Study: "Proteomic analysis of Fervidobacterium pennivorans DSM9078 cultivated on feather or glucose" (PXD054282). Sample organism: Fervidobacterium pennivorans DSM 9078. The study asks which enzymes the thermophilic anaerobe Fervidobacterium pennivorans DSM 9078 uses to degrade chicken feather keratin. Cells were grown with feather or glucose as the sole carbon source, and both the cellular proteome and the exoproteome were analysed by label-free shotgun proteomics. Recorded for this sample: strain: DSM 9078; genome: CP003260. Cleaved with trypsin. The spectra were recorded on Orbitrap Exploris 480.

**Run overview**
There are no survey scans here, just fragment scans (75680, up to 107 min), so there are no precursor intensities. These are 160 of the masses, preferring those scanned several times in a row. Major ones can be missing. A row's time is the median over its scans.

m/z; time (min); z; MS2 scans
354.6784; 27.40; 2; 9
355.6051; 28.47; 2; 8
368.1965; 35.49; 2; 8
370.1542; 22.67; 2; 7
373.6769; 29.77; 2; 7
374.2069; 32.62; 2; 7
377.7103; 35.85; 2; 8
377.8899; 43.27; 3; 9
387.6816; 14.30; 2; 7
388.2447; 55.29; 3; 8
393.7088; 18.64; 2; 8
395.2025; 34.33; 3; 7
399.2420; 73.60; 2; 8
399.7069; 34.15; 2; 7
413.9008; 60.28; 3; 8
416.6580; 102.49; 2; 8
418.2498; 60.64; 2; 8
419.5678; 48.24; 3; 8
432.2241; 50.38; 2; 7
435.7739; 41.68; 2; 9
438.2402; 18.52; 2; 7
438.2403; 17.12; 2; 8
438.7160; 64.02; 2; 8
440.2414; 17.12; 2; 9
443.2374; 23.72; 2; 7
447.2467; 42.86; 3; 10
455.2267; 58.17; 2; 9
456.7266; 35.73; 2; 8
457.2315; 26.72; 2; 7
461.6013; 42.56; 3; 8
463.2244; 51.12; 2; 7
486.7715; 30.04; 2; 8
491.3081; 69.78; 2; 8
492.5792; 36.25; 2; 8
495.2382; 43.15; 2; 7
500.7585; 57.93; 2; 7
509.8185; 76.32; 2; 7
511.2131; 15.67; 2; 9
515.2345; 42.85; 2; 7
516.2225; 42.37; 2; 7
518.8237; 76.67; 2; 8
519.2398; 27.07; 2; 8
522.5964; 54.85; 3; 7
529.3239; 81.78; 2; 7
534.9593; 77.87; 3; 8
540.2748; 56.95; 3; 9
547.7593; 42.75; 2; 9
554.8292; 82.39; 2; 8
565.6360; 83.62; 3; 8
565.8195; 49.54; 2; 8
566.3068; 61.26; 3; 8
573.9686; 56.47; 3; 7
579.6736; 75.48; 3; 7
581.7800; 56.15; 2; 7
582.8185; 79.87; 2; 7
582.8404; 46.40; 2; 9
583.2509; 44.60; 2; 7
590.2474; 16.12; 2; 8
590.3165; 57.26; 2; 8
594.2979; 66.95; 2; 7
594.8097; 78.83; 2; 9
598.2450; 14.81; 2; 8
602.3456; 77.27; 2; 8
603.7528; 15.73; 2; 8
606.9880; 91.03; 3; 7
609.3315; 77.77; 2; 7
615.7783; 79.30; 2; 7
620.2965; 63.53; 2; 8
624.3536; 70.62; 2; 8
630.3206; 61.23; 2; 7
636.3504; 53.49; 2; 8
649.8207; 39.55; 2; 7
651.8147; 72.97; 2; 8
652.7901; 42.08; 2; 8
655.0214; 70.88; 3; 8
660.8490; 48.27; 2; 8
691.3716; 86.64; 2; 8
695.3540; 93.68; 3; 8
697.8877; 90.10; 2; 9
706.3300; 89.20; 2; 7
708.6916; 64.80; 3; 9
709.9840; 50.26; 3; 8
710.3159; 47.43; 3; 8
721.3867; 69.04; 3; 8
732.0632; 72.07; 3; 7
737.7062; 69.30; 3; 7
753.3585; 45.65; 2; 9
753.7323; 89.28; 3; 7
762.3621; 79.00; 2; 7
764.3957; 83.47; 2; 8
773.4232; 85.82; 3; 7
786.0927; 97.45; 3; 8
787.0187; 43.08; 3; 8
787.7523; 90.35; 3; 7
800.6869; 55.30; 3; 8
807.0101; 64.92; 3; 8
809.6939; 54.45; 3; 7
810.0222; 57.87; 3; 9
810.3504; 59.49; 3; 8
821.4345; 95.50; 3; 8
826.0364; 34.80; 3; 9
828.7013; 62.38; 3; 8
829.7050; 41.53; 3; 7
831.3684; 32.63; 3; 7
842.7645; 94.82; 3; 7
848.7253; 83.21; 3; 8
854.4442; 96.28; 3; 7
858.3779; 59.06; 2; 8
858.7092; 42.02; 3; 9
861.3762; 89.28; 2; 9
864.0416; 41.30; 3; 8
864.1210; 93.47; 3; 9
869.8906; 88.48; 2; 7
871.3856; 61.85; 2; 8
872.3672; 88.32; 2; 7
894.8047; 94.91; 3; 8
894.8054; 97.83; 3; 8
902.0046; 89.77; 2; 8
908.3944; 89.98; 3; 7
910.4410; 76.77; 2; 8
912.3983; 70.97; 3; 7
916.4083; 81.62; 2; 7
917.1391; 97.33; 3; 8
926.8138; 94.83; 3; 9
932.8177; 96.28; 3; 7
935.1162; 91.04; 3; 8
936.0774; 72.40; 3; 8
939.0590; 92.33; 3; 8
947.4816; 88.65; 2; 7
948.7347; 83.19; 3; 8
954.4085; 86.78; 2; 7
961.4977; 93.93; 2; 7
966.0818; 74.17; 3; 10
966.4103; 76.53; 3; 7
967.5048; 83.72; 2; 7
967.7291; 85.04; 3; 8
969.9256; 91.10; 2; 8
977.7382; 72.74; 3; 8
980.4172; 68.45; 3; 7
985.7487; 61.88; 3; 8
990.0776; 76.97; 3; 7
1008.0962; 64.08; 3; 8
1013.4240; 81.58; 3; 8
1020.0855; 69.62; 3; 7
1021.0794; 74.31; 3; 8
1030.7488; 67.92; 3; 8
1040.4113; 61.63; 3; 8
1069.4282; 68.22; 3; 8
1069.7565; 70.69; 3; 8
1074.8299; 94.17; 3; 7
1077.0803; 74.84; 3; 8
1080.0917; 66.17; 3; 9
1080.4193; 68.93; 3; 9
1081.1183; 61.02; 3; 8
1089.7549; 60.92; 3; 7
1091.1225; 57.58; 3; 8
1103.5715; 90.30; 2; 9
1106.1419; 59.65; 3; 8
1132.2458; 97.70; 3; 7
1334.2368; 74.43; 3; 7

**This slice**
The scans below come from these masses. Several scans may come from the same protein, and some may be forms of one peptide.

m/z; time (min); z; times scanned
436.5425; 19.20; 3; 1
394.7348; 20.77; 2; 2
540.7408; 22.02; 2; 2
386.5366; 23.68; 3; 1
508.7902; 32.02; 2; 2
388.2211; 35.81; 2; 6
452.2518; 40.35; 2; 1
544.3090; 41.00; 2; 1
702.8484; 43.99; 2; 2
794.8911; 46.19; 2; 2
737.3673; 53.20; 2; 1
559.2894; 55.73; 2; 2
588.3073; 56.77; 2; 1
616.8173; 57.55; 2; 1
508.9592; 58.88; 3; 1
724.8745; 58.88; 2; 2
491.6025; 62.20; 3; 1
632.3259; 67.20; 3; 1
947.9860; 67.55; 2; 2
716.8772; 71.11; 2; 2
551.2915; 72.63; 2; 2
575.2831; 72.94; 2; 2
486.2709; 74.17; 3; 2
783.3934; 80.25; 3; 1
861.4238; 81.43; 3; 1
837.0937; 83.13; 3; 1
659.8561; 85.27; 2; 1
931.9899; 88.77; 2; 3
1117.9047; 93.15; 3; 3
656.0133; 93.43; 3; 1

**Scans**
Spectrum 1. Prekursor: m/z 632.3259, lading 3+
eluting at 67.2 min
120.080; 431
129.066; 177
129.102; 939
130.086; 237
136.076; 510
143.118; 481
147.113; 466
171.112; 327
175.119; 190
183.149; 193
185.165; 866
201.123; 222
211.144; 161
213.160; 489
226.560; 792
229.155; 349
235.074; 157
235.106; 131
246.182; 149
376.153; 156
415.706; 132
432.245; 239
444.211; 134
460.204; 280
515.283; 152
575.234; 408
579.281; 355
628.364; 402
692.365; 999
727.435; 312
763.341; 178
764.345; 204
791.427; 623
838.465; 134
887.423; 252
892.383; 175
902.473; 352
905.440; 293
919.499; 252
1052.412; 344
Fragment annotation: 147.113 -> y1, 246.182 -> y2, 432.245 -> y4, 579.281 -> y5, 692.365 -> y6, 791.427 -> y7, 919.499 -> y8, 213.160 -> b2, 905.440 -> b10, 129.102 -> y1-H2O, 130.086 -> y1-NH3, 229.155 -> y2-NH3, 515.283 -> y5-CH4SO, 628.364 -> y6-CH4SO, 727.435 -> y7-CH4SO, 902.473 -> y8-NH3, 887.423 -> b10-H2O, 185.165 -> a2, 129.066 -> internal GA, 143.118 -> internal LG-CO, 171.112 -> internal LG, 201.123 -> internal SL, 235.074 -> internal SM[Oxidation], 376.153 -> internal LM[Oxidation]D
Rank 1: IVSM[Oxidation]SLGGSGAQVLM[Oxidation]DAVK (confidence 99%)

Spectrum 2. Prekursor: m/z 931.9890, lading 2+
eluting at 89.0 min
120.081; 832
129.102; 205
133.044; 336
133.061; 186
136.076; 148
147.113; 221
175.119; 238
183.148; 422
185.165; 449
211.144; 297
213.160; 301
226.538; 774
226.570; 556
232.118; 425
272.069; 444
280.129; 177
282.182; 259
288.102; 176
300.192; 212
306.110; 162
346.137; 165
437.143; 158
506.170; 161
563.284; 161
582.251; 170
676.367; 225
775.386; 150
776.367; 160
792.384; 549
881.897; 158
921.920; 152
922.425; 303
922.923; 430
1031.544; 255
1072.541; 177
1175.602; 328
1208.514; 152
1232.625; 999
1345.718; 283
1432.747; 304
Fragment annotation: 147.113 -> y1, 563.284 -> y5, 676.367 -> y6, 1031.544 -> y10, 1175.602 -> y12, 1232.625 -> y13, 1345.718 -> y14, 1432.747 -> y15, 213.160 -> b2, 300.192 -> b3, 129.102 -> y1-H2O, 282.182 -> b3-H2O, 185.165 -> a2, 288.102 -> internal SMS-H2O, 306.110 -> internal SMS
Rank 1: IVSMSLGGSGAQVLMDAVK (confidence 99%)

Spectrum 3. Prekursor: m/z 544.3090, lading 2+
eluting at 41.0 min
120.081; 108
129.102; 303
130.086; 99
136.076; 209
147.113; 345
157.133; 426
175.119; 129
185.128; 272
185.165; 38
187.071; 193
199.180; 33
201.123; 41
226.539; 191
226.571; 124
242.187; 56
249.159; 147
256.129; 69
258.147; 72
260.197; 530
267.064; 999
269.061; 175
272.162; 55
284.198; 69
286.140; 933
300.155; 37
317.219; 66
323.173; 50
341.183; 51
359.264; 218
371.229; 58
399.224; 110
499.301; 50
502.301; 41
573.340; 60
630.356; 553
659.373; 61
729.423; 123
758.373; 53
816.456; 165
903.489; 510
Fragment annotation: 175.119 -> y1, 502.301 -> y4, 573.340 -> y5, 630.356 -> y6, 729.423 -> y7, 816.456 -> y8, 903.489 -> y9, 185.128 -> b2, 272.162 -> b3, 341.183 -> b4-H2O, 157.133 -> a2, 300.155 -> internal AEV, 399.224 -> internal AEVV
Rank 1: ALSSVGAEVVR (confidence 99%)

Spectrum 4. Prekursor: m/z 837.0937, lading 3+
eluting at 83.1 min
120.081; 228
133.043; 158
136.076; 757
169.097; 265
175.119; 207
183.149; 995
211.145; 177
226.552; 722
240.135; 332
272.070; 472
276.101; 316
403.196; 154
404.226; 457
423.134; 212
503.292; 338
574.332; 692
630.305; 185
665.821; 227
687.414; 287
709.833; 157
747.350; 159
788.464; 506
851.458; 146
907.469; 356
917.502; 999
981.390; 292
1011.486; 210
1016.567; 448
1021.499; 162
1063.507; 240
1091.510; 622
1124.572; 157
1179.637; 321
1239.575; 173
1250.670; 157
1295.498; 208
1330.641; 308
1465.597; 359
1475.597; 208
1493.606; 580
Fragment annotation: 175.119 -> y1, 404.226 -> y4, 503.292 -> y5, 574.332 -> y6, 687.414 -> y7, 788.464 -> y8, 917.502 -> y9, 1016.567 -> y10, 1179.637 -> y11, 1250.670 -> y12, 1091.510 -> b10, 630.305 -> b12^2, 1330.641 -> b13, 665.821 -> b13^2, 747.350 -> b14^2, 169.097 -> internal PA, 240.135 -> internal PAA, 403.196 -> internal YPAA, 136.076 -> imm Y
Rank 1: GNESRPSLSYPAAYVETIAVGATR (confidence 90%)

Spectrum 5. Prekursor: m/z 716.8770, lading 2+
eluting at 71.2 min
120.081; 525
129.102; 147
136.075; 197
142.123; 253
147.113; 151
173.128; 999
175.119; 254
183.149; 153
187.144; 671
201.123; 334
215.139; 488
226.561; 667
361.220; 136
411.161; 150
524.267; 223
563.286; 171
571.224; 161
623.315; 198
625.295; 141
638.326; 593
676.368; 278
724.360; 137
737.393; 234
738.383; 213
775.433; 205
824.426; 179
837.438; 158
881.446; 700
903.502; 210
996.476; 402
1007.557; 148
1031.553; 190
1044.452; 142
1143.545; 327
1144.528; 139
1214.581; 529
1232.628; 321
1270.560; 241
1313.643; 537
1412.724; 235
Against scan 2, this peptide measures about 430.22 Da lighter. Shared peaks include that scan's y1, y5, y6, y10 and y13.
Fragment annotation: 147.113 -> y1, 563.286 -> y5, 676.368 -> y6, 775.433 -> y7, 903.502 -> y8, 1031.553 -> y10, 1232.628 -> y13, 201.123 -> b2, 129.102 -> y1-H2O, 173.128 -> a2
Rank 1: SLGGSGAQVLMDAVK (confidence 99%)

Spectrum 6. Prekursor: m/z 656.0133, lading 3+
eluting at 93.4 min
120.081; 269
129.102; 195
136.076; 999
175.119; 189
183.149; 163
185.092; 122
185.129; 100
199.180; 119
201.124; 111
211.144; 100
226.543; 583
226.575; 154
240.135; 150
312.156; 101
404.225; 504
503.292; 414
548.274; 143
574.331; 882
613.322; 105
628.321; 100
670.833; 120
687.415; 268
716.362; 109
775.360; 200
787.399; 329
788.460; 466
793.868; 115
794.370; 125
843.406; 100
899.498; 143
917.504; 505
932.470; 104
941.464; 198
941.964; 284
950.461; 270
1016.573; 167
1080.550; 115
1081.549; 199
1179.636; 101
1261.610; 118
Against scan 4, the neutral mass is about 543.24 Da lighter. Recurring here: scan 4's y4, y5, y6, y7, y8, y9, y10 and y11. Moved by the same mass: scan 4's b10 to 548.274 (b5 here), b13 to 787.399 (b8 here).
Fragment annotation: 175.119 -> y1, 404.225 -> y4, 503.292 -> y5, 574.331 -> y6, 687.415 -> y7, 788.460 -> y8, 917.504 -> y9, 1016.573 -> y10, 1179.636 -> y11, 185.092 -> b2, 548.274 -> b5, 716.362 -> b7, 787.399 -> b8, 950.461 -> b9, 899.498 -> y9-H2O, 1261.610 -> b12-H2O, 185.129 -> internal IA, 201.124 -> internal SL, 240.135 -> internal PAA, 136.076 -> imm Y
Rank 1: PSLSYPAAYVETIAVGATR (confidence 99%)

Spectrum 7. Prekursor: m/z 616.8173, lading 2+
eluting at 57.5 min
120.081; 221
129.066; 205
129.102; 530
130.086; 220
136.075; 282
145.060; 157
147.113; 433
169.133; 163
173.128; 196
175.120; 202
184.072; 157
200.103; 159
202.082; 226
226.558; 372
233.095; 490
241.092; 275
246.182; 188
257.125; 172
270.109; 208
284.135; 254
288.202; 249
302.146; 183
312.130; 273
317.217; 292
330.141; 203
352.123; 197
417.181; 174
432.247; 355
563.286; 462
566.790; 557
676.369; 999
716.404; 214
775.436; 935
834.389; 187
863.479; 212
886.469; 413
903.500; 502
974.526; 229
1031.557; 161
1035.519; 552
Compared with scan 5, the neutral mass is about 200.12 Da lighter. The peaks in common include scan 5's y1, y5, y6, y7, y8 and y10.
Fragment annotation: 147.113 -> y1, 246.182 -> y2, 317.217 -> y3, 432.247 -> y4, 563.286 -> y5, 676.369 -> y6, 775.436 -> y7, 903.500 -> y8, 974.526 -> y9, 1031.557 -> y10, 202.082 -> b3, 330.141 -> b5, 129.102 -> y1-H2O, 130.086 -> y1-NH3, 886.469 -> y8-NH3, 184.072 -> b3-H2O, 241.092 -> b4-H2O, 312.130 -> b5-H2O, 302.146 -> a5, 129.066 -> internal GA, 145.060 -> internal GS, 200.103 -> internal AQ, 257.125 -> internal GAQ, 417.181 -> internal MDAV
Rank 1: GGSGAQVLMDAVK (confidence 99%)

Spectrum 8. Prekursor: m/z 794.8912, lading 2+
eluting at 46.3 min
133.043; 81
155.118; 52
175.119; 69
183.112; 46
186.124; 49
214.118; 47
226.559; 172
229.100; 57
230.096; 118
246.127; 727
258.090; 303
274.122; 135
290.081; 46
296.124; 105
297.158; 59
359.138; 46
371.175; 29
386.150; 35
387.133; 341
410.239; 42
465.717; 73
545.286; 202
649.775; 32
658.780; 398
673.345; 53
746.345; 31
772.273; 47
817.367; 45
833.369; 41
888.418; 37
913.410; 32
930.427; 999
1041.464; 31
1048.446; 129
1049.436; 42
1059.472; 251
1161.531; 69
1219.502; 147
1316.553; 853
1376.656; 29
Fragment annotation: 746.345 -> y7, 888.418 -> y9, 1048.446 -> y10, 1161.531 -> y11, 214.118 -> b2, 297.158 -> b3-H2O, 410.239 -> b4-H2O, 186.124 -> a2, 133.043 -> imm C(cam)
Rank 1: NVTLIC[Carbamidomethyl]AAGNESRPS (confidence 90%)

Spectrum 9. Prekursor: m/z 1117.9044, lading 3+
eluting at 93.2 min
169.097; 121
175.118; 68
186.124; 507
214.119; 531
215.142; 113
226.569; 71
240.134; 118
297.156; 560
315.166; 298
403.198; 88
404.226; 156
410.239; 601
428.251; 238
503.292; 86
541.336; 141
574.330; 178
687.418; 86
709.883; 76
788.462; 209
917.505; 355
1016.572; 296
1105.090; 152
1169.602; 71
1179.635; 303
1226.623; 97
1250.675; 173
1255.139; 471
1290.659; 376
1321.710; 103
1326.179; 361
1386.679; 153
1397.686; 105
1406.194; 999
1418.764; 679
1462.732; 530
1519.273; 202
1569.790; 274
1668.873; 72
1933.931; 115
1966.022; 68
Compared with scan 4, the neutral mass is about 842.43 Da heavier. The peaks in common include that scan's y5, y6, y7, y8, y9, y10, y11 and y12. Moved by the same mass: scan 4's b10 to 1933.931 (b18 here).
Fragment annotation: 175.118 -> y1, 404.226 -> y4, 503.292 -> y5, 574.330 -> y6, 687.418 -> y7, 788.462 -> y8, 917.505 -> y9, 1016.572 -> y10, 1179.635 -> y11, 1250.675 -> y12, 1321.710 -> y13, 1418.764 -> y14, 709.883 -> y14^2, 1668.873 -> y16, 1966.022 -> y19, 1105.090 -> y21^2, 1169.602 -> y22^2, 1226.623 -> y23^2, 1255.139 -> y24^2, 1290.659 -> y25^2, 1326.179 -> y26^2, 1406.194 -> y27^2, 1462.732 -> y28^2, 1519.273 -> y29^2, 1569.790 -> y30^2, 214.119 -> b2, 315.166 -> b3, 428.251 -> b4, 541.336 -> b5, 1386.679 -> b13, 1933.931 -> b18, 1397.686 -> y27-NH3^2, 297.156 -> b3-H2O, 410.239 -> b4-H2O, 186.124 -> a2, 169.097 -> internal PA, 240.134 -> internal PAA, 403.198 -> internal YPAA
Rank 1: NVTLIC[Carbamidomethyl]AAGNESRPSLSYPAAYVETIAVGATR (confidence 99%)

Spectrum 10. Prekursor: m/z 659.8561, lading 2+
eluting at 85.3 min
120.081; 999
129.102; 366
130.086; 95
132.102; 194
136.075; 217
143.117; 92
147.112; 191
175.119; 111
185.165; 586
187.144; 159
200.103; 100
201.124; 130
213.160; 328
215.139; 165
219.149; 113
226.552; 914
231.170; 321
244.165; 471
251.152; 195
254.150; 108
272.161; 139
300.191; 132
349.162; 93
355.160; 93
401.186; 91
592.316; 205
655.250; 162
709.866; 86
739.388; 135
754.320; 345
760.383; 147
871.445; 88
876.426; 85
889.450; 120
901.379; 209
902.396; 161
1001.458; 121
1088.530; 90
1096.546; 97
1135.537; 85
Relative to scan 2, this peptide measures about 544.27 Da lighter. Recurring here: that scan's b2 and b3. Shifted by that mass: scan 2's y6 to 132.102 (y1 here).
Fragment annotation: 132.102 -> y1, 231.170 -> y2, 213.160 -> b2, 300.191 -> b3, 889.450 -> b10, 1088.530 -> b12, 871.445 -> b10-H2O, 185.165 -> a2
Rank 1: IVSMSLGGSGAQVL (confidence 80%); else other (confidence 20%)

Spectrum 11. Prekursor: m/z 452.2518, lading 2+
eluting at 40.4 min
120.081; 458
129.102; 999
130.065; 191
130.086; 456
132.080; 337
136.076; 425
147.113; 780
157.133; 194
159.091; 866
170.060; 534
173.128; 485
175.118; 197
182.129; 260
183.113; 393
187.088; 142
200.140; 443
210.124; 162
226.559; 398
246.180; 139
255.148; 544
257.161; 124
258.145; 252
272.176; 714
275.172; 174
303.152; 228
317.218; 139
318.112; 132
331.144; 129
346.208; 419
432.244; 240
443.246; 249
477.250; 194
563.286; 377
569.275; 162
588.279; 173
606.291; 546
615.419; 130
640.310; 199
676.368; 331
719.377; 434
Relative to scan 7, the neutral mass is about 329.13 Da lighter. Shared peaks include that scan's y1, y2, y3, y4, y5 and y6.
Fragment annotation: 147.113 -> y1, 246.180 -> y2, 317.218 -> y3, 432.244 -> y4, 563.286 -> y5, 676.368 -> y6, 129.102 -> y1-H2O, 130.086 -> y1-NH3, 210.124 -> b2-H2O, 569.275 -> b5-H2O, 640.310 -> b6-H2O, 200.140 -> a2, 443.246 -> precursor-H2O^2, 318.112 -> internal MDA
Rank 1: QVLMDAVK (confidence 99%)

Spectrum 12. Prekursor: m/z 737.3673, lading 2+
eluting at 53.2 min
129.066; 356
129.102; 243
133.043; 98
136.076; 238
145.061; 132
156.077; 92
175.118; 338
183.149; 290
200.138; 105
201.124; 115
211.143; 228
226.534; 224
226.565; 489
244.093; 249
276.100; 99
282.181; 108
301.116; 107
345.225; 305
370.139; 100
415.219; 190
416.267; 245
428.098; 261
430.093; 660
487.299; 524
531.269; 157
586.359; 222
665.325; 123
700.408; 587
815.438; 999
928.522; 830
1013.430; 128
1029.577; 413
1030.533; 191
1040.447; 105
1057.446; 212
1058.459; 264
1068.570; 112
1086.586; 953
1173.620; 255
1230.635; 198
Fragment annotation: 175.118 -> y1, 345.225 -> y3, 416.267 -> y4, 487.299 -> y5, 586.359 -> y6, 700.408 -> y7, 815.438 -> y8, 928.522 -> y9, 1029.577 -> y10, 1086.586 -> y11, 1173.620 -> y12, 1230.635 -> y13, 129.066 -> b2, 244.093 -> b3, 301.116 -> b4, 1058.459 -> b12, 1068.570 -> y11-H2O, 370.139 -> b5-H2O, 1040.447 -> b12-H2O, 145.061 -> internal GS
Rank 1: GADGSGTLDNVAAGIR (confidence 99%)

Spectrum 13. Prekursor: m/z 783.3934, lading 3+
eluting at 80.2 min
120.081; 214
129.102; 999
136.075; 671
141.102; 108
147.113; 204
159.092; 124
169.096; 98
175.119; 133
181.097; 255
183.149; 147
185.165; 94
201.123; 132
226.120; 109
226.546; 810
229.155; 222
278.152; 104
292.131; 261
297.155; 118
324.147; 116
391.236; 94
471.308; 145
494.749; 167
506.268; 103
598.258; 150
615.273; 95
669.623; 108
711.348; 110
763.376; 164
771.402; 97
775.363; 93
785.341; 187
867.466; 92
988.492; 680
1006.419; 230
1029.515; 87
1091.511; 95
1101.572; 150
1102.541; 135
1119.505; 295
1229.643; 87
Fragment annotation: 147.113 -> y1, 278.152 -> y2, 391.236 -> y3, 506.268 -> y4, 763.376 -> y6, 988.492 -> y8, 494.749 -> y8^2, 1101.572 -> y9, 867.466 -> y14^2, 292.131 -> b2, 615.273 -> b4, 1006.419 -> b7, 1119.505 -> b8, 129.102 -> y1-H2O, 1091.511 -> a8, 226.120 -> internal PQ, 297.155 -> internal PQA, 324.147 -> internal WH, 598.258 -> internal PQAWD, 711.348 -> internal PQAWDI, 136.075 -> imm Y, 159.092 -> imm W
Rank 1: YQWHYNNIKLPQAWDIMK (confidence 99%)

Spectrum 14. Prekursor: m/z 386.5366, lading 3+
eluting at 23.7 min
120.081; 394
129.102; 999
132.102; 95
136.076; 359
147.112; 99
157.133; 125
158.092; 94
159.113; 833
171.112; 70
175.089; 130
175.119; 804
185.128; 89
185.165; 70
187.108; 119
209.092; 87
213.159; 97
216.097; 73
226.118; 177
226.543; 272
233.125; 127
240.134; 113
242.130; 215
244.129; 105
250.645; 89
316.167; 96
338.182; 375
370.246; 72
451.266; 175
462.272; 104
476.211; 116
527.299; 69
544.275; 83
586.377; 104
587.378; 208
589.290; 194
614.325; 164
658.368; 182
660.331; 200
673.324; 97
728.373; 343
Fragment annotation: 175.119 -> y1, 338.182 -> y2, 451.266 -> y3, 614.325 -> y4, 728.373 -> y5, 187.108 -> b2, 544.275 -> b5, 158.092 -> y1-NH3, 159.113 -> a2, 244.129 -> internal DK, 136.076 -> imm Y
Rank 1: SVDKNYIYR (confidence 95%)

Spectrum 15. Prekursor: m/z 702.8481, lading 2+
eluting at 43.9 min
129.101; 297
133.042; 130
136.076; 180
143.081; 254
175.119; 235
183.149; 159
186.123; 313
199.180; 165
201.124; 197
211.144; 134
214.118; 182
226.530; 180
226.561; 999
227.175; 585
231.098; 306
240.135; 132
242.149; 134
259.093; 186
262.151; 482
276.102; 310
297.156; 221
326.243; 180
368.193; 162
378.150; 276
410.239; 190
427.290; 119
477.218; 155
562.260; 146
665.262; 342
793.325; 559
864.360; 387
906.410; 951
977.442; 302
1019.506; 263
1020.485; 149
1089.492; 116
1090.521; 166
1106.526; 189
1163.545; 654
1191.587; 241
Compared with scan 8, the neutral mass is about 184.09 Da lighter. Shared peaks include scan 8's b2. Moved by the same mass: that scan's y7 to 562.260 (y5 here), y10 to 864.360 (y8 here), y11 to 977.442 (y9 here).
Fragment annotation: 175.119 -> y1, 262.151 -> y2, 562.260 -> y5, 864.360 -> y8, 977.442 -> y9, 1090.521 -> y10, 1191.587 -> y11, 214.118 -> b2, 297.156 -> b3-H2O, 410.239 -> b4-H2O, 186.123 -> a2, 427.290 -> internal VTLI, 133.042 -> imm C(cam)
Rank 1: NVTLIC[Carbamidomethyl]AAGNESR (confidence 95%)

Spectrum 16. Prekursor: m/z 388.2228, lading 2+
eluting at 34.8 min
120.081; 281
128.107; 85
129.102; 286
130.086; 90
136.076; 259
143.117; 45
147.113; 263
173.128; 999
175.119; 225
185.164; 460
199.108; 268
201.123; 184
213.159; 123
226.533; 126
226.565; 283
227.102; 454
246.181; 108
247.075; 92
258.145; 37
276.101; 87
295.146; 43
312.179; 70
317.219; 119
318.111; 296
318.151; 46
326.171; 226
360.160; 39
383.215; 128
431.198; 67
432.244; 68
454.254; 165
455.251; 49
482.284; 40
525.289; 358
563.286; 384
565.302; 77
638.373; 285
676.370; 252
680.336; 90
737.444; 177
Relative to scan 11, the neutral mass is about 128.06 Da lighter. Shared peaks include scan 11's y1, y2, y3, y4, y5 and y6.
Fragment annotation: 147.113 -> y1, 246.181 -> y2, 317.219 -> y3, 432.244 -> y4, 563.286 -> y5, 676.370 -> y6, 213.159 -> b2, 129.102 -> y1-H2O, 130.086 -> y1-NH3, 185.164 -> a2, 318.111 -> internal MDA, 360.160 -> internal LMD, 431.198 -> internal LMDA
Rank 1: VLMDAVK (confidence 99%)

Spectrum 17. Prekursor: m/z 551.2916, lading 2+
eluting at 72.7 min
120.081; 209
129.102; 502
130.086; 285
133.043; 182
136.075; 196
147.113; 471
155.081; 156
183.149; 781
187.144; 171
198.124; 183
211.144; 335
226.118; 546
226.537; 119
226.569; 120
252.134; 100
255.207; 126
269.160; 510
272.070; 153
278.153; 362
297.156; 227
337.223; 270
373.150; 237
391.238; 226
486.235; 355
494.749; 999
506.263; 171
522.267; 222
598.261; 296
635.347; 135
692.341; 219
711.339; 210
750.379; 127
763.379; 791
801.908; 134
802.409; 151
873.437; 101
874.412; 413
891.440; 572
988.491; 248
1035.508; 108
Relative to scan 13, the neutral mass is about 1246.59 Da lighter. Recurring here: that scan's y1, y2, y3, y4, y6, y8 and y8^2.
Fragment annotation: 147.113 -> y1, 278.153 -> y2, 391.238 -> y3, 506.263 -> y4, 692.341 -> y5, 763.379 -> y6, 891.440 -> y7, 988.491 -> y8, 494.749 -> y8^2, 211.144 -> b2, 711.339 -> b6, 129.102 -> y1-H2O, 130.086 -> y1-NH3, 874.412 -> y7-NH3, 486.235 -> y8-NH3^2, 183.149 -> a2, 198.124 -> internal PQ-CO, 226.118 -> internal PQ, 297.156 -> internal PQA, 373.150 -> internal AWD, 598.261 -> internal PQAWD
Rank 1: LPQAWDIMK (confidence 99%)

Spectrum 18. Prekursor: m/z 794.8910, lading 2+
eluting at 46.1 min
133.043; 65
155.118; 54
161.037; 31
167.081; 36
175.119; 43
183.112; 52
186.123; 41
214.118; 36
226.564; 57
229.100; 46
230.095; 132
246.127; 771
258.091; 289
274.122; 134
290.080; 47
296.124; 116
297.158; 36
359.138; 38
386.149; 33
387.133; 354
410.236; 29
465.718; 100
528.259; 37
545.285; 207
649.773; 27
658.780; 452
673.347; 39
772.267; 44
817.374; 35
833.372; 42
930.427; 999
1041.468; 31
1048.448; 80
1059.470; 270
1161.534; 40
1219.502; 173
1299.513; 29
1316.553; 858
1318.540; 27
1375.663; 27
The same precursor as scan 8 and at about the same time. Recurring here: scan 8's b2, y10 and y11.
Fragment annotation: 817.374 -> y8, 1048.448 -> y10, 1161.534 -> y11, 1375.663 -> y13, 214.118 -> b2, 297.158 -> b3-H2O, 410.236 -> b4-H2O, 186.123 -> a2, 133.043 -> imm C(cam)
Rank 1: NVTLIC[Carbamidomethyl]AAGNESRPS (confidence 70%); else other (confidence 30%)

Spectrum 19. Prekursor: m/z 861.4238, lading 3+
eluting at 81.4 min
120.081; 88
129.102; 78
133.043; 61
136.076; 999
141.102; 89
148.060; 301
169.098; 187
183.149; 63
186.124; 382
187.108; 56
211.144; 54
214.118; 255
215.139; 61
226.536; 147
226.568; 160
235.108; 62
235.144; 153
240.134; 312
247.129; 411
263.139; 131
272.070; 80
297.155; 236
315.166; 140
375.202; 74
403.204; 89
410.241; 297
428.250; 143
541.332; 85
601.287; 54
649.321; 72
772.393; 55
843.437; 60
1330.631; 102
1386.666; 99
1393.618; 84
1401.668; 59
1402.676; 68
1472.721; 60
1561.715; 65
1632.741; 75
Relative to scan 9, this peptide measures about 769.44 Da lighter. The peaks in common include that scan's b2, b3, b4, b5 and b13. Shifted by that mass: scan 9's y9 to 148.060 (y1 here), y10 to 247.129 (y2 here), y14 to 649.321 (y6 here).
Fragment annotation: 148.060 -> y1, 247.129 -> y2, 649.321 -> y6, 214.118 -> b2, 315.166 -> b3, 428.250 -> b4, 541.332 -> b5, 772.393 -> b7, 843.437 -> b8, 1386.666 -> b13, 297.155 -> b3-H2O, 410.241 -> b4-H2O, 186.124 -> a2, 141.102 -> internal PA-CO, 169.098 -> internal PA, 215.139 -> internal TL, 235.108 -> internal AY, 235.144 -> internal YV-CO, 240.134 -> internal PAA, 263.139 -> internal YV, 133.043 -> imm C(cam), 136.076 -> imm Y
Rank 1: NVTLIC[Carbamidomethyl]AAGNESRPSLSYPAAYVE (confidence 90%)

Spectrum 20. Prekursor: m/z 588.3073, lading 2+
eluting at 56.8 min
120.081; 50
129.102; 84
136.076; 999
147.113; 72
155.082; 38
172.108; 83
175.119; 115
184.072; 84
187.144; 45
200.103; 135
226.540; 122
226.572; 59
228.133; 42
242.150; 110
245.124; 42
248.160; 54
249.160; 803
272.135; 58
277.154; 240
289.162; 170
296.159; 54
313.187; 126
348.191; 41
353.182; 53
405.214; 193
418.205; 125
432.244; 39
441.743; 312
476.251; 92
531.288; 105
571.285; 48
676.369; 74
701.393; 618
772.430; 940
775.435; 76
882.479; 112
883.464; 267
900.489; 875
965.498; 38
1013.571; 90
Relative to scan 7, the neutral mass is about 57.02 Da lighter. Shared peaks include that scan's y1, y4, y6 and y7.
Fragment annotation: 147.113 -> y1, 432.244 -> y4, 676.369 -> y6, 775.435 -> y7, 129.102 -> y1-H2O, 184.072 -> b3-H2O
Rank 1: GSGAQVLMDAVK (confidence 80%); else other (confidence 20%)

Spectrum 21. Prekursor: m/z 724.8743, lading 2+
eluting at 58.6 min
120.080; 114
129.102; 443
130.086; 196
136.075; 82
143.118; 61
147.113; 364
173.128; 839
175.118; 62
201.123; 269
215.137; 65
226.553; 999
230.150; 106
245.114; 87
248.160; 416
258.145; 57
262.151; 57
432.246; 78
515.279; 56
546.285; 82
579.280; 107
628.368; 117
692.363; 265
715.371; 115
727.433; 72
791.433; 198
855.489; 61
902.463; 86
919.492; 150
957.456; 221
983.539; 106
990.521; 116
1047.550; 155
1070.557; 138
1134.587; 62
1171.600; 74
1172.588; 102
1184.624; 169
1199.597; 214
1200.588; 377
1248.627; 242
Compared with scan 5, this peptide measures about 15.99 Da heavier. Shared peaks include scan 5's b2 and y1. Shifted by that mass: scan 5's y5 to 579.280, y6 to 692.363, y7 to 791.433, y8 to 919.492, y10 to 1047.550.
Fragment annotation: 147.113 -> y1, 432.246 -> y4, 579.280 -> y5, 692.363 -> y6, 791.433 -> y7, 919.492 -> y8, 990.521 -> y9, 1047.550 -> y10, 1134.587 -> y11, 1248.627 -> y13, 201.123 -> b2, 258.145 -> b3, 129.102 -> y1-H2O, 130.086 -> y1-NH3, 628.368 -> y6-CH4SO, 727.433 -> y7-CH4SO, 855.489 -> y8-CH4SO, 902.463 -> y8-NH3, 515.279 -> y10-H2O^2, 1184.624 -> y13-CH4SO, 173.128 -> a2, 230.150 -> a3
Rank 1: SLGGSGAQVLM[Oxidation]DAVK (confidence 99%)

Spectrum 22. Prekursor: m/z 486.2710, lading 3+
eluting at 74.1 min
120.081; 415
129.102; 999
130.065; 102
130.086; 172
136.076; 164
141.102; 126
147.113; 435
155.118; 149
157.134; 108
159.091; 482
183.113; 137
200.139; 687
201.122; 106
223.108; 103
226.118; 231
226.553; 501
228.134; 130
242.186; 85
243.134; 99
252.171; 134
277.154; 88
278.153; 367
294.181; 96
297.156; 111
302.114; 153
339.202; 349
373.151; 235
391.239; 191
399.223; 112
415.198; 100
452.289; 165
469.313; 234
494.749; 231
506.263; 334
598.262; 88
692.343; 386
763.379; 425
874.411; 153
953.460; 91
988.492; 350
Compared with scan 17, this peptide measures about 355.22 Da heavier. Shared peaks include scan 17's y1, y2, y3, y4, y5, y6, y8 and y8^2.
Fragment annotation: 147.113 -> y1, 278.153 -> y2, 391.239 -> y3, 506.263 -> y4, 692.343 -> y5, 763.379 -> y6, 988.492 -> y8, 494.749 -> y8^2, 228.134 -> b2, 469.313 -> b4, 129.102 -> y1-H2O, 130.086 -> y1-NH3, 874.411 -> y7-NH3, 339.202 -> b3-NH3, 452.289 -> b4-NH3, 200.139 -> a2, 226.118 -> internal PQ, 242.186 -> internal IK, 297.156 -> internal PQA, 302.114 -> internal WD, 373.151 -> internal AWD, 415.198 -> internal WDI, 598.262 -> internal PQAWD, 159.091 -> imm W
Rank 1: NIKLPQAWDIMK (confidence 99%)

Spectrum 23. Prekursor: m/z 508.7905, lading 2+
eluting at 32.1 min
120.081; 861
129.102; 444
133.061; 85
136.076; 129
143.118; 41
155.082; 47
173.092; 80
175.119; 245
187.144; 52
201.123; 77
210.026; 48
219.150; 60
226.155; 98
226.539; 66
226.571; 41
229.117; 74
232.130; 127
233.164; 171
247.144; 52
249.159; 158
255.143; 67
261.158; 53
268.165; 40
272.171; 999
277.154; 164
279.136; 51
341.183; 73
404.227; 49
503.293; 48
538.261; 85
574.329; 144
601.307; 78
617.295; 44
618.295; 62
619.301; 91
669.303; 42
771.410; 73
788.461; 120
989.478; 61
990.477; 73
Relative to scan 6, this peptide measures about 949.45 Da lighter. The peaks in common include that scan's y1, y4, y5, y6 and y8.
Fragment annotation: 175.119 -> y1, 404.227 -> y4, 503.293 -> y5, 574.329 -> y6, 788.461 -> y8, 229.117 -> b2, 201.123 -> a2
Rank 1: VETIAVGATR (confidence 90%)

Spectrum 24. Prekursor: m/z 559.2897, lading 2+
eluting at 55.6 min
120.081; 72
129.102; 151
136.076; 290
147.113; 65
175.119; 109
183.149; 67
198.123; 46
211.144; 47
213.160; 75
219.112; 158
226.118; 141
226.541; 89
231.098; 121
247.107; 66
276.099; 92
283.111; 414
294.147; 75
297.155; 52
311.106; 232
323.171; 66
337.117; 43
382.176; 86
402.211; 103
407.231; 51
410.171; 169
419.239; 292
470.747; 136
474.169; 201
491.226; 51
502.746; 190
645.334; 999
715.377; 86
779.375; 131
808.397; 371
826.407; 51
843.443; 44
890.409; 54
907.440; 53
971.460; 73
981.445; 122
Relative to scan 17, the neutral mass is about 16.00 Da heavier. The peaks in common include scan 17's b2 and y1. Shifted by that mass, divided by the ion's charge: that scan's y2 to 294.147, y3 to 407.231, y6 to 779.375, y7 to 907.440, y8^2 to 502.746.
Fragment annotation: 147.113 -> y1, 294.147 -> y2, 407.231 -> y3, 779.375 -> y6, 907.440 -> y7, 502.746 -> y8^2, 211.144 -> b2, 971.460 -> b8, 129.102 -> y1-H2O, 715.377 -> y6-CH4SO, 890.409 -> y7-NH3, 470.747 -> y8-CH4SO^2, 183.149 -> a2
Rank 1: LPQAWDIM[Oxidation]K (confidence 90%)
Apparently also in the isolation window: M[Oxidation]YYPEPFR [z=2] - 175.119 -> y1, 311.106 -> b2, 419.239 -> y3, 474.169 -> b3, 645.334 -> y5, 808.397 -> y6

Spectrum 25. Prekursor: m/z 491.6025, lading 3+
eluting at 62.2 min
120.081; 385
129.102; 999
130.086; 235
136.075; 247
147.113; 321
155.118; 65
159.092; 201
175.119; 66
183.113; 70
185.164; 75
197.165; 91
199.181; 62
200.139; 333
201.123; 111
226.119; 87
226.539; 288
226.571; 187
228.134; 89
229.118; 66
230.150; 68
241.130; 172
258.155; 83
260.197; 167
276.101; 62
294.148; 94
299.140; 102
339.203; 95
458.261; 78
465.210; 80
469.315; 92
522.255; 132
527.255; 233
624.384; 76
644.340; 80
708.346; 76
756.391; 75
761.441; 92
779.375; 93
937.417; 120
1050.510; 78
Compared with scan 22, the neutral mass is about 15.99 Da heavier. Shared peaks include that scan's b2, b4 and y1. Shifted by that mass: that scan's y2 to 294.148, y4 to 522.255, y6 to 779.375.
Fragment annotation: 147.113 -> y1, 294.148 -> y2, 522.255 -> y4, 779.375 -> y6, 228.134 -> b2, 469.315 -> b4, 129.102 -> y1-H2O, 130.086 -> y1-NH3, 230.150 -> y2-CH4SO, 458.261 -> y4-CH4SO, 644.340 -> y5-CH4SO, 339.203 -> b3-NH3, 200.139 -> a2, 159.092 -> imm W
Rank 1: NIKLPQAWDIM[Oxidation]K (confidence 99%)

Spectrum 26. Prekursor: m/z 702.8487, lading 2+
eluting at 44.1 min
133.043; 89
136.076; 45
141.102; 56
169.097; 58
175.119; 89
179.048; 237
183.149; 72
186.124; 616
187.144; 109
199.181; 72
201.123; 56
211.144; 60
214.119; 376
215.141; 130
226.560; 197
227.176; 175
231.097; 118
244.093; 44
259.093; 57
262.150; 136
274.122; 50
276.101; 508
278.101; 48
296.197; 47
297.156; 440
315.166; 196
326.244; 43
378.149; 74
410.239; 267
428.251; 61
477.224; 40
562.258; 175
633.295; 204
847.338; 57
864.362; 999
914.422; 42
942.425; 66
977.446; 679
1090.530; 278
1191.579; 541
Same precursor as scan 15 and at about the same time. The peaks in common include scan 15's b2, y1, y2, y5, y8, y9, y10 and y11.
Fragment annotation: 175.119 -> y1, 262.150 -> y2, 562.258 -> y5, 633.295 -> y6, 864.362 -> y8, 977.446 -> y9, 1090.530 -> y10, 1191.579 -> y11, 214.119 -> b2, 315.166 -> b3, 428.251 -> b4, 847.338 -> y8-NH3, 297.156 -> b3-H2O, 410.239 -> b4-H2O, 186.124 -> a2, 187.144 -> internal TL-CO, 199.181 -> internal LI-CO, 201.123 -> internal VT, 215.141 -> internal TL, 227.176 -> internal LI, 244.093 -> internal NE, 274.122 -> internal IC[Carbamidomethyl], 133.043 -> imm C(cam)
Rank 1: NVTLIC[Carbamidomethyl]AAGNESR (confidence 99%)

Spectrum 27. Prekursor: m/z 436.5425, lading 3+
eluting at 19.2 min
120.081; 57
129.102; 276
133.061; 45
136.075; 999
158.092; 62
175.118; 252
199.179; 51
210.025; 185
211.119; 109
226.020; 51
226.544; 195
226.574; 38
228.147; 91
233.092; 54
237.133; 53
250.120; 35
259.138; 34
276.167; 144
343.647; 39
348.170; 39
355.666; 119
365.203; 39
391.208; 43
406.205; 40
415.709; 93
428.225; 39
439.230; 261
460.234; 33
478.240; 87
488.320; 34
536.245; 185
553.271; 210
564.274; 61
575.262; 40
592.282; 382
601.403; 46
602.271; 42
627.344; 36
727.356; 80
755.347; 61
Fragment annotation: 175.118 -> y1, 276.167 -> y2, 439.230 -> y3, 553.271 -> y4, 228.147 -> b2, 391.208 -> b3, 478.240 -> b4, 592.282 -> b5, 755.347 -> b6, 158.092 -> y1-NH3, 259.138 -> y2-NH3, 536.245 -> y4-NH3, 211.119 -> b2-NH3, 460.234 -> b4-H2O, 575.262 -> b5-NH3, 727.356 -> a6, 136.075 -> imm Y
Rank 1: ARYSNYNYTR (confidence 99%)

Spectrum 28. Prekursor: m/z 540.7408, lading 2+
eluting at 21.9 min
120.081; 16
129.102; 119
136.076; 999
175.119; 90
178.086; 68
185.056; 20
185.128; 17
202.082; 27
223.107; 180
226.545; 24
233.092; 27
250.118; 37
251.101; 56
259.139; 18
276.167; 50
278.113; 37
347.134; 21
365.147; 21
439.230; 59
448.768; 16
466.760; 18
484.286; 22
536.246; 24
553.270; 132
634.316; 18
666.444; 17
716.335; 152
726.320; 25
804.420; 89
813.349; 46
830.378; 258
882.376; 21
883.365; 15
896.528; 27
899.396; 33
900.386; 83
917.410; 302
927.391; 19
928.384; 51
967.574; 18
Against scan 27, this peptide measures about 227.14 Da lighter. Recurring here: that scan's y1, y2, y3 and y4. Moved by the same mass: scan 27's b4 to 251.101 (b2 here), b5 to 365.147 (b3 here).
Fragment annotation: 175.119 -> y1, 276.167 -> y2, 439.230 -> y3, 553.270 -> y4, 716.335 -> y5, 830.378 -> y6, 917.410 -> y7, 251.101 -> b2, 365.147 -> b3, 259.139 -> y2-NH3, 536.246 -> y4-NH3, 813.349 -> y6-NH3, 899.396 -> y7-H2O, 900.386 -> y7-NH3, 233.092 -> b2-H2O, 347.134 -> b3-H2O, 223.107 -> a2, 202.082 -> internal SN, 250.118 -> internal NY-CO, 278.113 -> internal NY, 136.076 -> imm Y
Rank 1: YSNYNYTR (confidence 99%)

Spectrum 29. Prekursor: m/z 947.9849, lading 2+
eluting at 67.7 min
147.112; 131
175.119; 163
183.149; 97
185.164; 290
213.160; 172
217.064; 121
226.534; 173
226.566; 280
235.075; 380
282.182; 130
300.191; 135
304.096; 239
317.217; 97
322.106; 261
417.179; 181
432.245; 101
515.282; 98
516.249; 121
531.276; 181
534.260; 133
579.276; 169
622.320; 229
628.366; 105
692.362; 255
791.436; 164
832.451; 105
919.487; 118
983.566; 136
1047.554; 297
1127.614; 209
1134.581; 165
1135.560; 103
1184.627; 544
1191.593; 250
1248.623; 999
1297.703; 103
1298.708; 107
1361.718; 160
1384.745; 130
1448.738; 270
The same neutral mass as scan 1, in a different charge state. Recurring here: that scan's b2, y1, y4, y5, y6, y7 and y8.
Fragment annotation: 147.112 -> y1, 317.217 -> y3, 432.245 -> y4, 579.276 -> y5, 692.362 -> y6, 791.436 -> y7, 919.487 -> y8, 1047.554 -> y10, 1134.581 -> y11, 1191.593 -> y12, 1248.623 -> y13, 1361.718 -> y14, 1448.738 -> y15, 213.160 -> b2, 300.191 -> b3, 534.260 -> b5, 628.366 -> y6-CH4SO, 515.282 -> y10-H2O^2, 1184.627 -> y13-CH4SO, 1297.703 -> y14-CH4SO, 1384.745 -> y15-CH4SO, 282.182 -> b3-H2O, 516.249 -> b5-H2O, 185.164 -> a2, 217.064 -> internal SM[Oxidation]-H2O, 235.075 -> internal SM[Oxidation], 304.096 -> internal SM[Oxidation]S-H2O, 322.106 -> internal SM[Oxidation]S, 1298.708 -> y14-CH4SO M+1
Rank 1: IVSM[Oxidation]SLGGSGAQVLM[Oxidation]DAVK (confidence 99%)

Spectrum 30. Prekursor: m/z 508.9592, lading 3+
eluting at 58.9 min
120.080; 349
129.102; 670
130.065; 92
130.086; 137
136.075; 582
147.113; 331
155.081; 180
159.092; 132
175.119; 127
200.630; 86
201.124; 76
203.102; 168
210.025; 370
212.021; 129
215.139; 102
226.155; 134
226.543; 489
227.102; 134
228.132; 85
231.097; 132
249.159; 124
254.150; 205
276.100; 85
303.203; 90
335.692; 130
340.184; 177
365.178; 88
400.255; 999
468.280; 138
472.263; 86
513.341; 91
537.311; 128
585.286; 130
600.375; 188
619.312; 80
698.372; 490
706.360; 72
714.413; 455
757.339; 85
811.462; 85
Fragment annotation: 147.113 -> y1, 303.203 -> y3, 400.255 -> y4, 200.630 -> y4^2, 513.341 -> y5, 600.375 -> y6, 714.413 -> y7, 231.097 -> b2, 585.286 -> b5, 698.372 -> b6, 811.462 -> b7, 129.102 -> y1-H2O, 130.086 -> y1-NH3, 203.102 -> a2, 155.081 -> internal PG, 201.124 -> internal SL, 226.155 -> internal KP, 227.102 -> internal PE, 228.132 -> internal LN, 254.150 -> internal PGV, 340.184 -> internal PEL, 468.280 -> internal KPEL
Rank 1: TEKPELLNSLPGVK (confidence 99%)

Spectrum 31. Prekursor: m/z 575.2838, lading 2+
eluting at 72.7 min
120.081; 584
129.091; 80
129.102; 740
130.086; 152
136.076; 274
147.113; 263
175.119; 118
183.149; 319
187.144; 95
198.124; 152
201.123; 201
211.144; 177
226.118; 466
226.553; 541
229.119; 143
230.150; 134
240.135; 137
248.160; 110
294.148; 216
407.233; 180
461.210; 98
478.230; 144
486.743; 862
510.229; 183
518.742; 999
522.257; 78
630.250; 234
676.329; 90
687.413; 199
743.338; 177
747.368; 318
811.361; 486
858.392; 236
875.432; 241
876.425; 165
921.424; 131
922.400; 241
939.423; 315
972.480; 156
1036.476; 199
Relative to scan 24, this peptide measures about 31.99 Da heavier. Shared peaks include scan 24's b2, y1, y2 and y3. Moved by the same mass, divided by the ion's charge: that scan's y6 to 811.361, y7 to 939.423, y8^2 to 518.742.
Fragment annotation: 147.113 -> y1, 294.148 -> y2, 407.233 -> y3, 522.257 -> y4, 811.361 -> y6, 939.423 -> y7, 1036.476 -> y8, 518.742 -> y8^2, 211.144 -> b2, 743.338 -> b6, 129.102 -> y1-H2O, 130.086 -> y1-NH3, 230.150 -> y2-CH4SO, 676.329 -> y5-CH4SO, 747.368 -> y6-CH4SO, 922.400 -> y7-NH3, 461.210 -> y7-H2O^2, 972.480 -> y8-CH4SO, 486.743 -> y8-CH4SO^2, 510.229 -> y8-NH3^2, 183.149 -> a2, 630.250 -> internal PQAW[Dioxidation]D
Rank 1: LPQAW[Dioxidation]DIM[Oxidation]K (confidence 90%)

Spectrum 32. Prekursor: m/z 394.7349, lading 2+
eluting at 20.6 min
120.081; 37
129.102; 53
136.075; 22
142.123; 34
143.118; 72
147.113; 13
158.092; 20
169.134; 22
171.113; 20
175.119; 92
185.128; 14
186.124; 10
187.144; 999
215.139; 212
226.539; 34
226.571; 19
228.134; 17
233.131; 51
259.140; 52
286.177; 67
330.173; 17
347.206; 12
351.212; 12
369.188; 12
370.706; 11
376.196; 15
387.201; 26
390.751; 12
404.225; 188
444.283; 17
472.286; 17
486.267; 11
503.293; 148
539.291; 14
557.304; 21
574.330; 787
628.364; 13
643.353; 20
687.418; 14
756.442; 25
Compared with scan 23, the neutral mass is about 228.11 Da lighter. The peaks in common include that scan's y1, y4, y5 and y6.
Fragment annotation: 175.119 -> y1, 347.206 -> y3, 404.225 -> y4, 503.293 -> y5, 574.330 -> y6, 687.418 -> y7, 215.139 -> b2, 286.177 -> b3, 158.092 -> y1-NH3, 259.140 -> y2-NH3, 330.173 -> y3-NH3, 387.201 -> y4-NH3, 486.267 -> y5-NH3, 557.304 -> y6-NH3, 187.144 -> a2, 143.118 -> internal AV-CO, 171.113 -> internal AV, 185.128 -> internal IA, 228.134 -> internal AVG
Rank 1: TIAVGATR (confidence 99%)

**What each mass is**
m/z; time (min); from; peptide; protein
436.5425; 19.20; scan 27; ARYSNYNYTR; Subtilisin-like serine protease (H9UCM0)
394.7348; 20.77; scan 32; TIAVGATR; Subtilisin-like serine protease (H9UCM0)
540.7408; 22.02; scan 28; YSNYNYTR; Subtilisin-like serine protease (H9UCM0)
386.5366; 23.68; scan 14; SVDKNYIYR; Subtilisin-like serine protease (H9UCM0)
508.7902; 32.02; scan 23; VETIAVGATR; Subtilisin-like serine protease (H9UCM0)
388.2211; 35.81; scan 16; VLMDAVK; Subtilisin-like serine protease (H9UCM0)
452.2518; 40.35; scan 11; QVLMDAVK; Subtilisin-like serine protease (H9UCM0)
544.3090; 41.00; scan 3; ALSSVGAEVVR; Subtilisin-like serine protease (H9UCM0)
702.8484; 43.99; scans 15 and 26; NVTLIC[Carbamidomethyl]AAGNESR; Subtilisin-like serine protease (H9UCM0)
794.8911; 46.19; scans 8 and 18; NVTLIC[Carbamidomethyl]AAGNESRPS; Subtilisin-like serine protease (H9UCM0)
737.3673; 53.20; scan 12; GADGSGTLDNVAAGIR; Subtilisin-like serine protease (H9UCM0)
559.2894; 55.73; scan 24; LPQAWDIM[Oxidation]K; Subtilisin-like serine protease (H9UCM0)
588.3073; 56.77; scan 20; GSGAQVLMDAVK (uncertain); Subtilisin-like serine protease (H9UCM0), if the peptide is right
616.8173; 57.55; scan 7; GGSGAQVLMDAVK; Subtilisin-like serine protease (H9UCM0)
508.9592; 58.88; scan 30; TEKPELLNSLPGVK; Subtilisin-like serine protease (H9UCM0)
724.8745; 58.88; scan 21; SLGGSGAQVLM[Oxidation]DAVK; Subtilisin-like serine protease (H9UCM0)
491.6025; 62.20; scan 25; NIKLPQAWDIM[Oxidation]K; Subtilisin-like serine protease (H9UCM0)
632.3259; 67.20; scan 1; IVSM[Oxidation]SLGGSGAQVLM[Oxidation]DAVK; Subtilisin-like serine protease (H9UCM0)
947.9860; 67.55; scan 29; IVSM[Oxidation]SLGGSGAQVLM[Oxidation]DAVK; Subtilisin-like serine protease (H9UCM0)
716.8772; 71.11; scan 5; SLGGSGAQVLMDAVK; Subtilisin-like serine protease (H9UCM0)
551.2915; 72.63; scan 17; LPQAWDIMK; Subtilisin-like serine protease (H9UCM0)
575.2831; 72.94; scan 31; LPQAW[Dioxidation]DIM[Oxidation]K; Subtilisin-like serine protease (H9UCM0)
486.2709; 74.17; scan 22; NIKLPQAWDIMK; Subtilisin-like serine protease (H9UCM0)
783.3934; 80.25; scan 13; YQWHYNNIKLPQAWDIMK; Subtilisin-like serine protease (H9UCM0)
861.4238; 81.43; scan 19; NVTLIC[Carbamidomethyl]AAGNESRPSLSYPAAYVE; Subtilisin-like serine protease (H9UCM0)
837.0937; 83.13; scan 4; GNESRPSLSYPAAYVETIAVGATR; Subtilisin-like serine protease (H9UCM0)
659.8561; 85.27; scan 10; IVSMSLGGSGAQVL (uncertain); Subtilisin-like serine protease (H9UCM0), if the peptide is right
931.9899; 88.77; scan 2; IVSMSLGGSGAQVLMDAVK; Subtilisin-like serine protease (H9UCM0)
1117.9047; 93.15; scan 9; NVTLIC[Carbamidomethyl]AAGNESRPSLSYPAAYVETIAVGATR; Subtilisin-like serine protease (H9UCM0)
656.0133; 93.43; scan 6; PSLSYPAAYVETIAVGATR; Subtilisin-like serine protease (H9UCM0)

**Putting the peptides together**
- Scans 1, 2, 3, 4, 5, 6, 7, 8, 9, 11, 12, 13, 14, 15, 16, 17, 19, 21, 22, 23, 24, 25, 26, 27, 28, 29, 30, 31 and 32: 22 peptides of Subtilisin-like serine protease (Ferpe_1165, H9UCM0). These scans cover residues 69-79, 93-115, 127-144, 227-242, 251-269, 275-306 and 312-321 of its 439 residues. Scans 10, 18 and 20 may belong here too.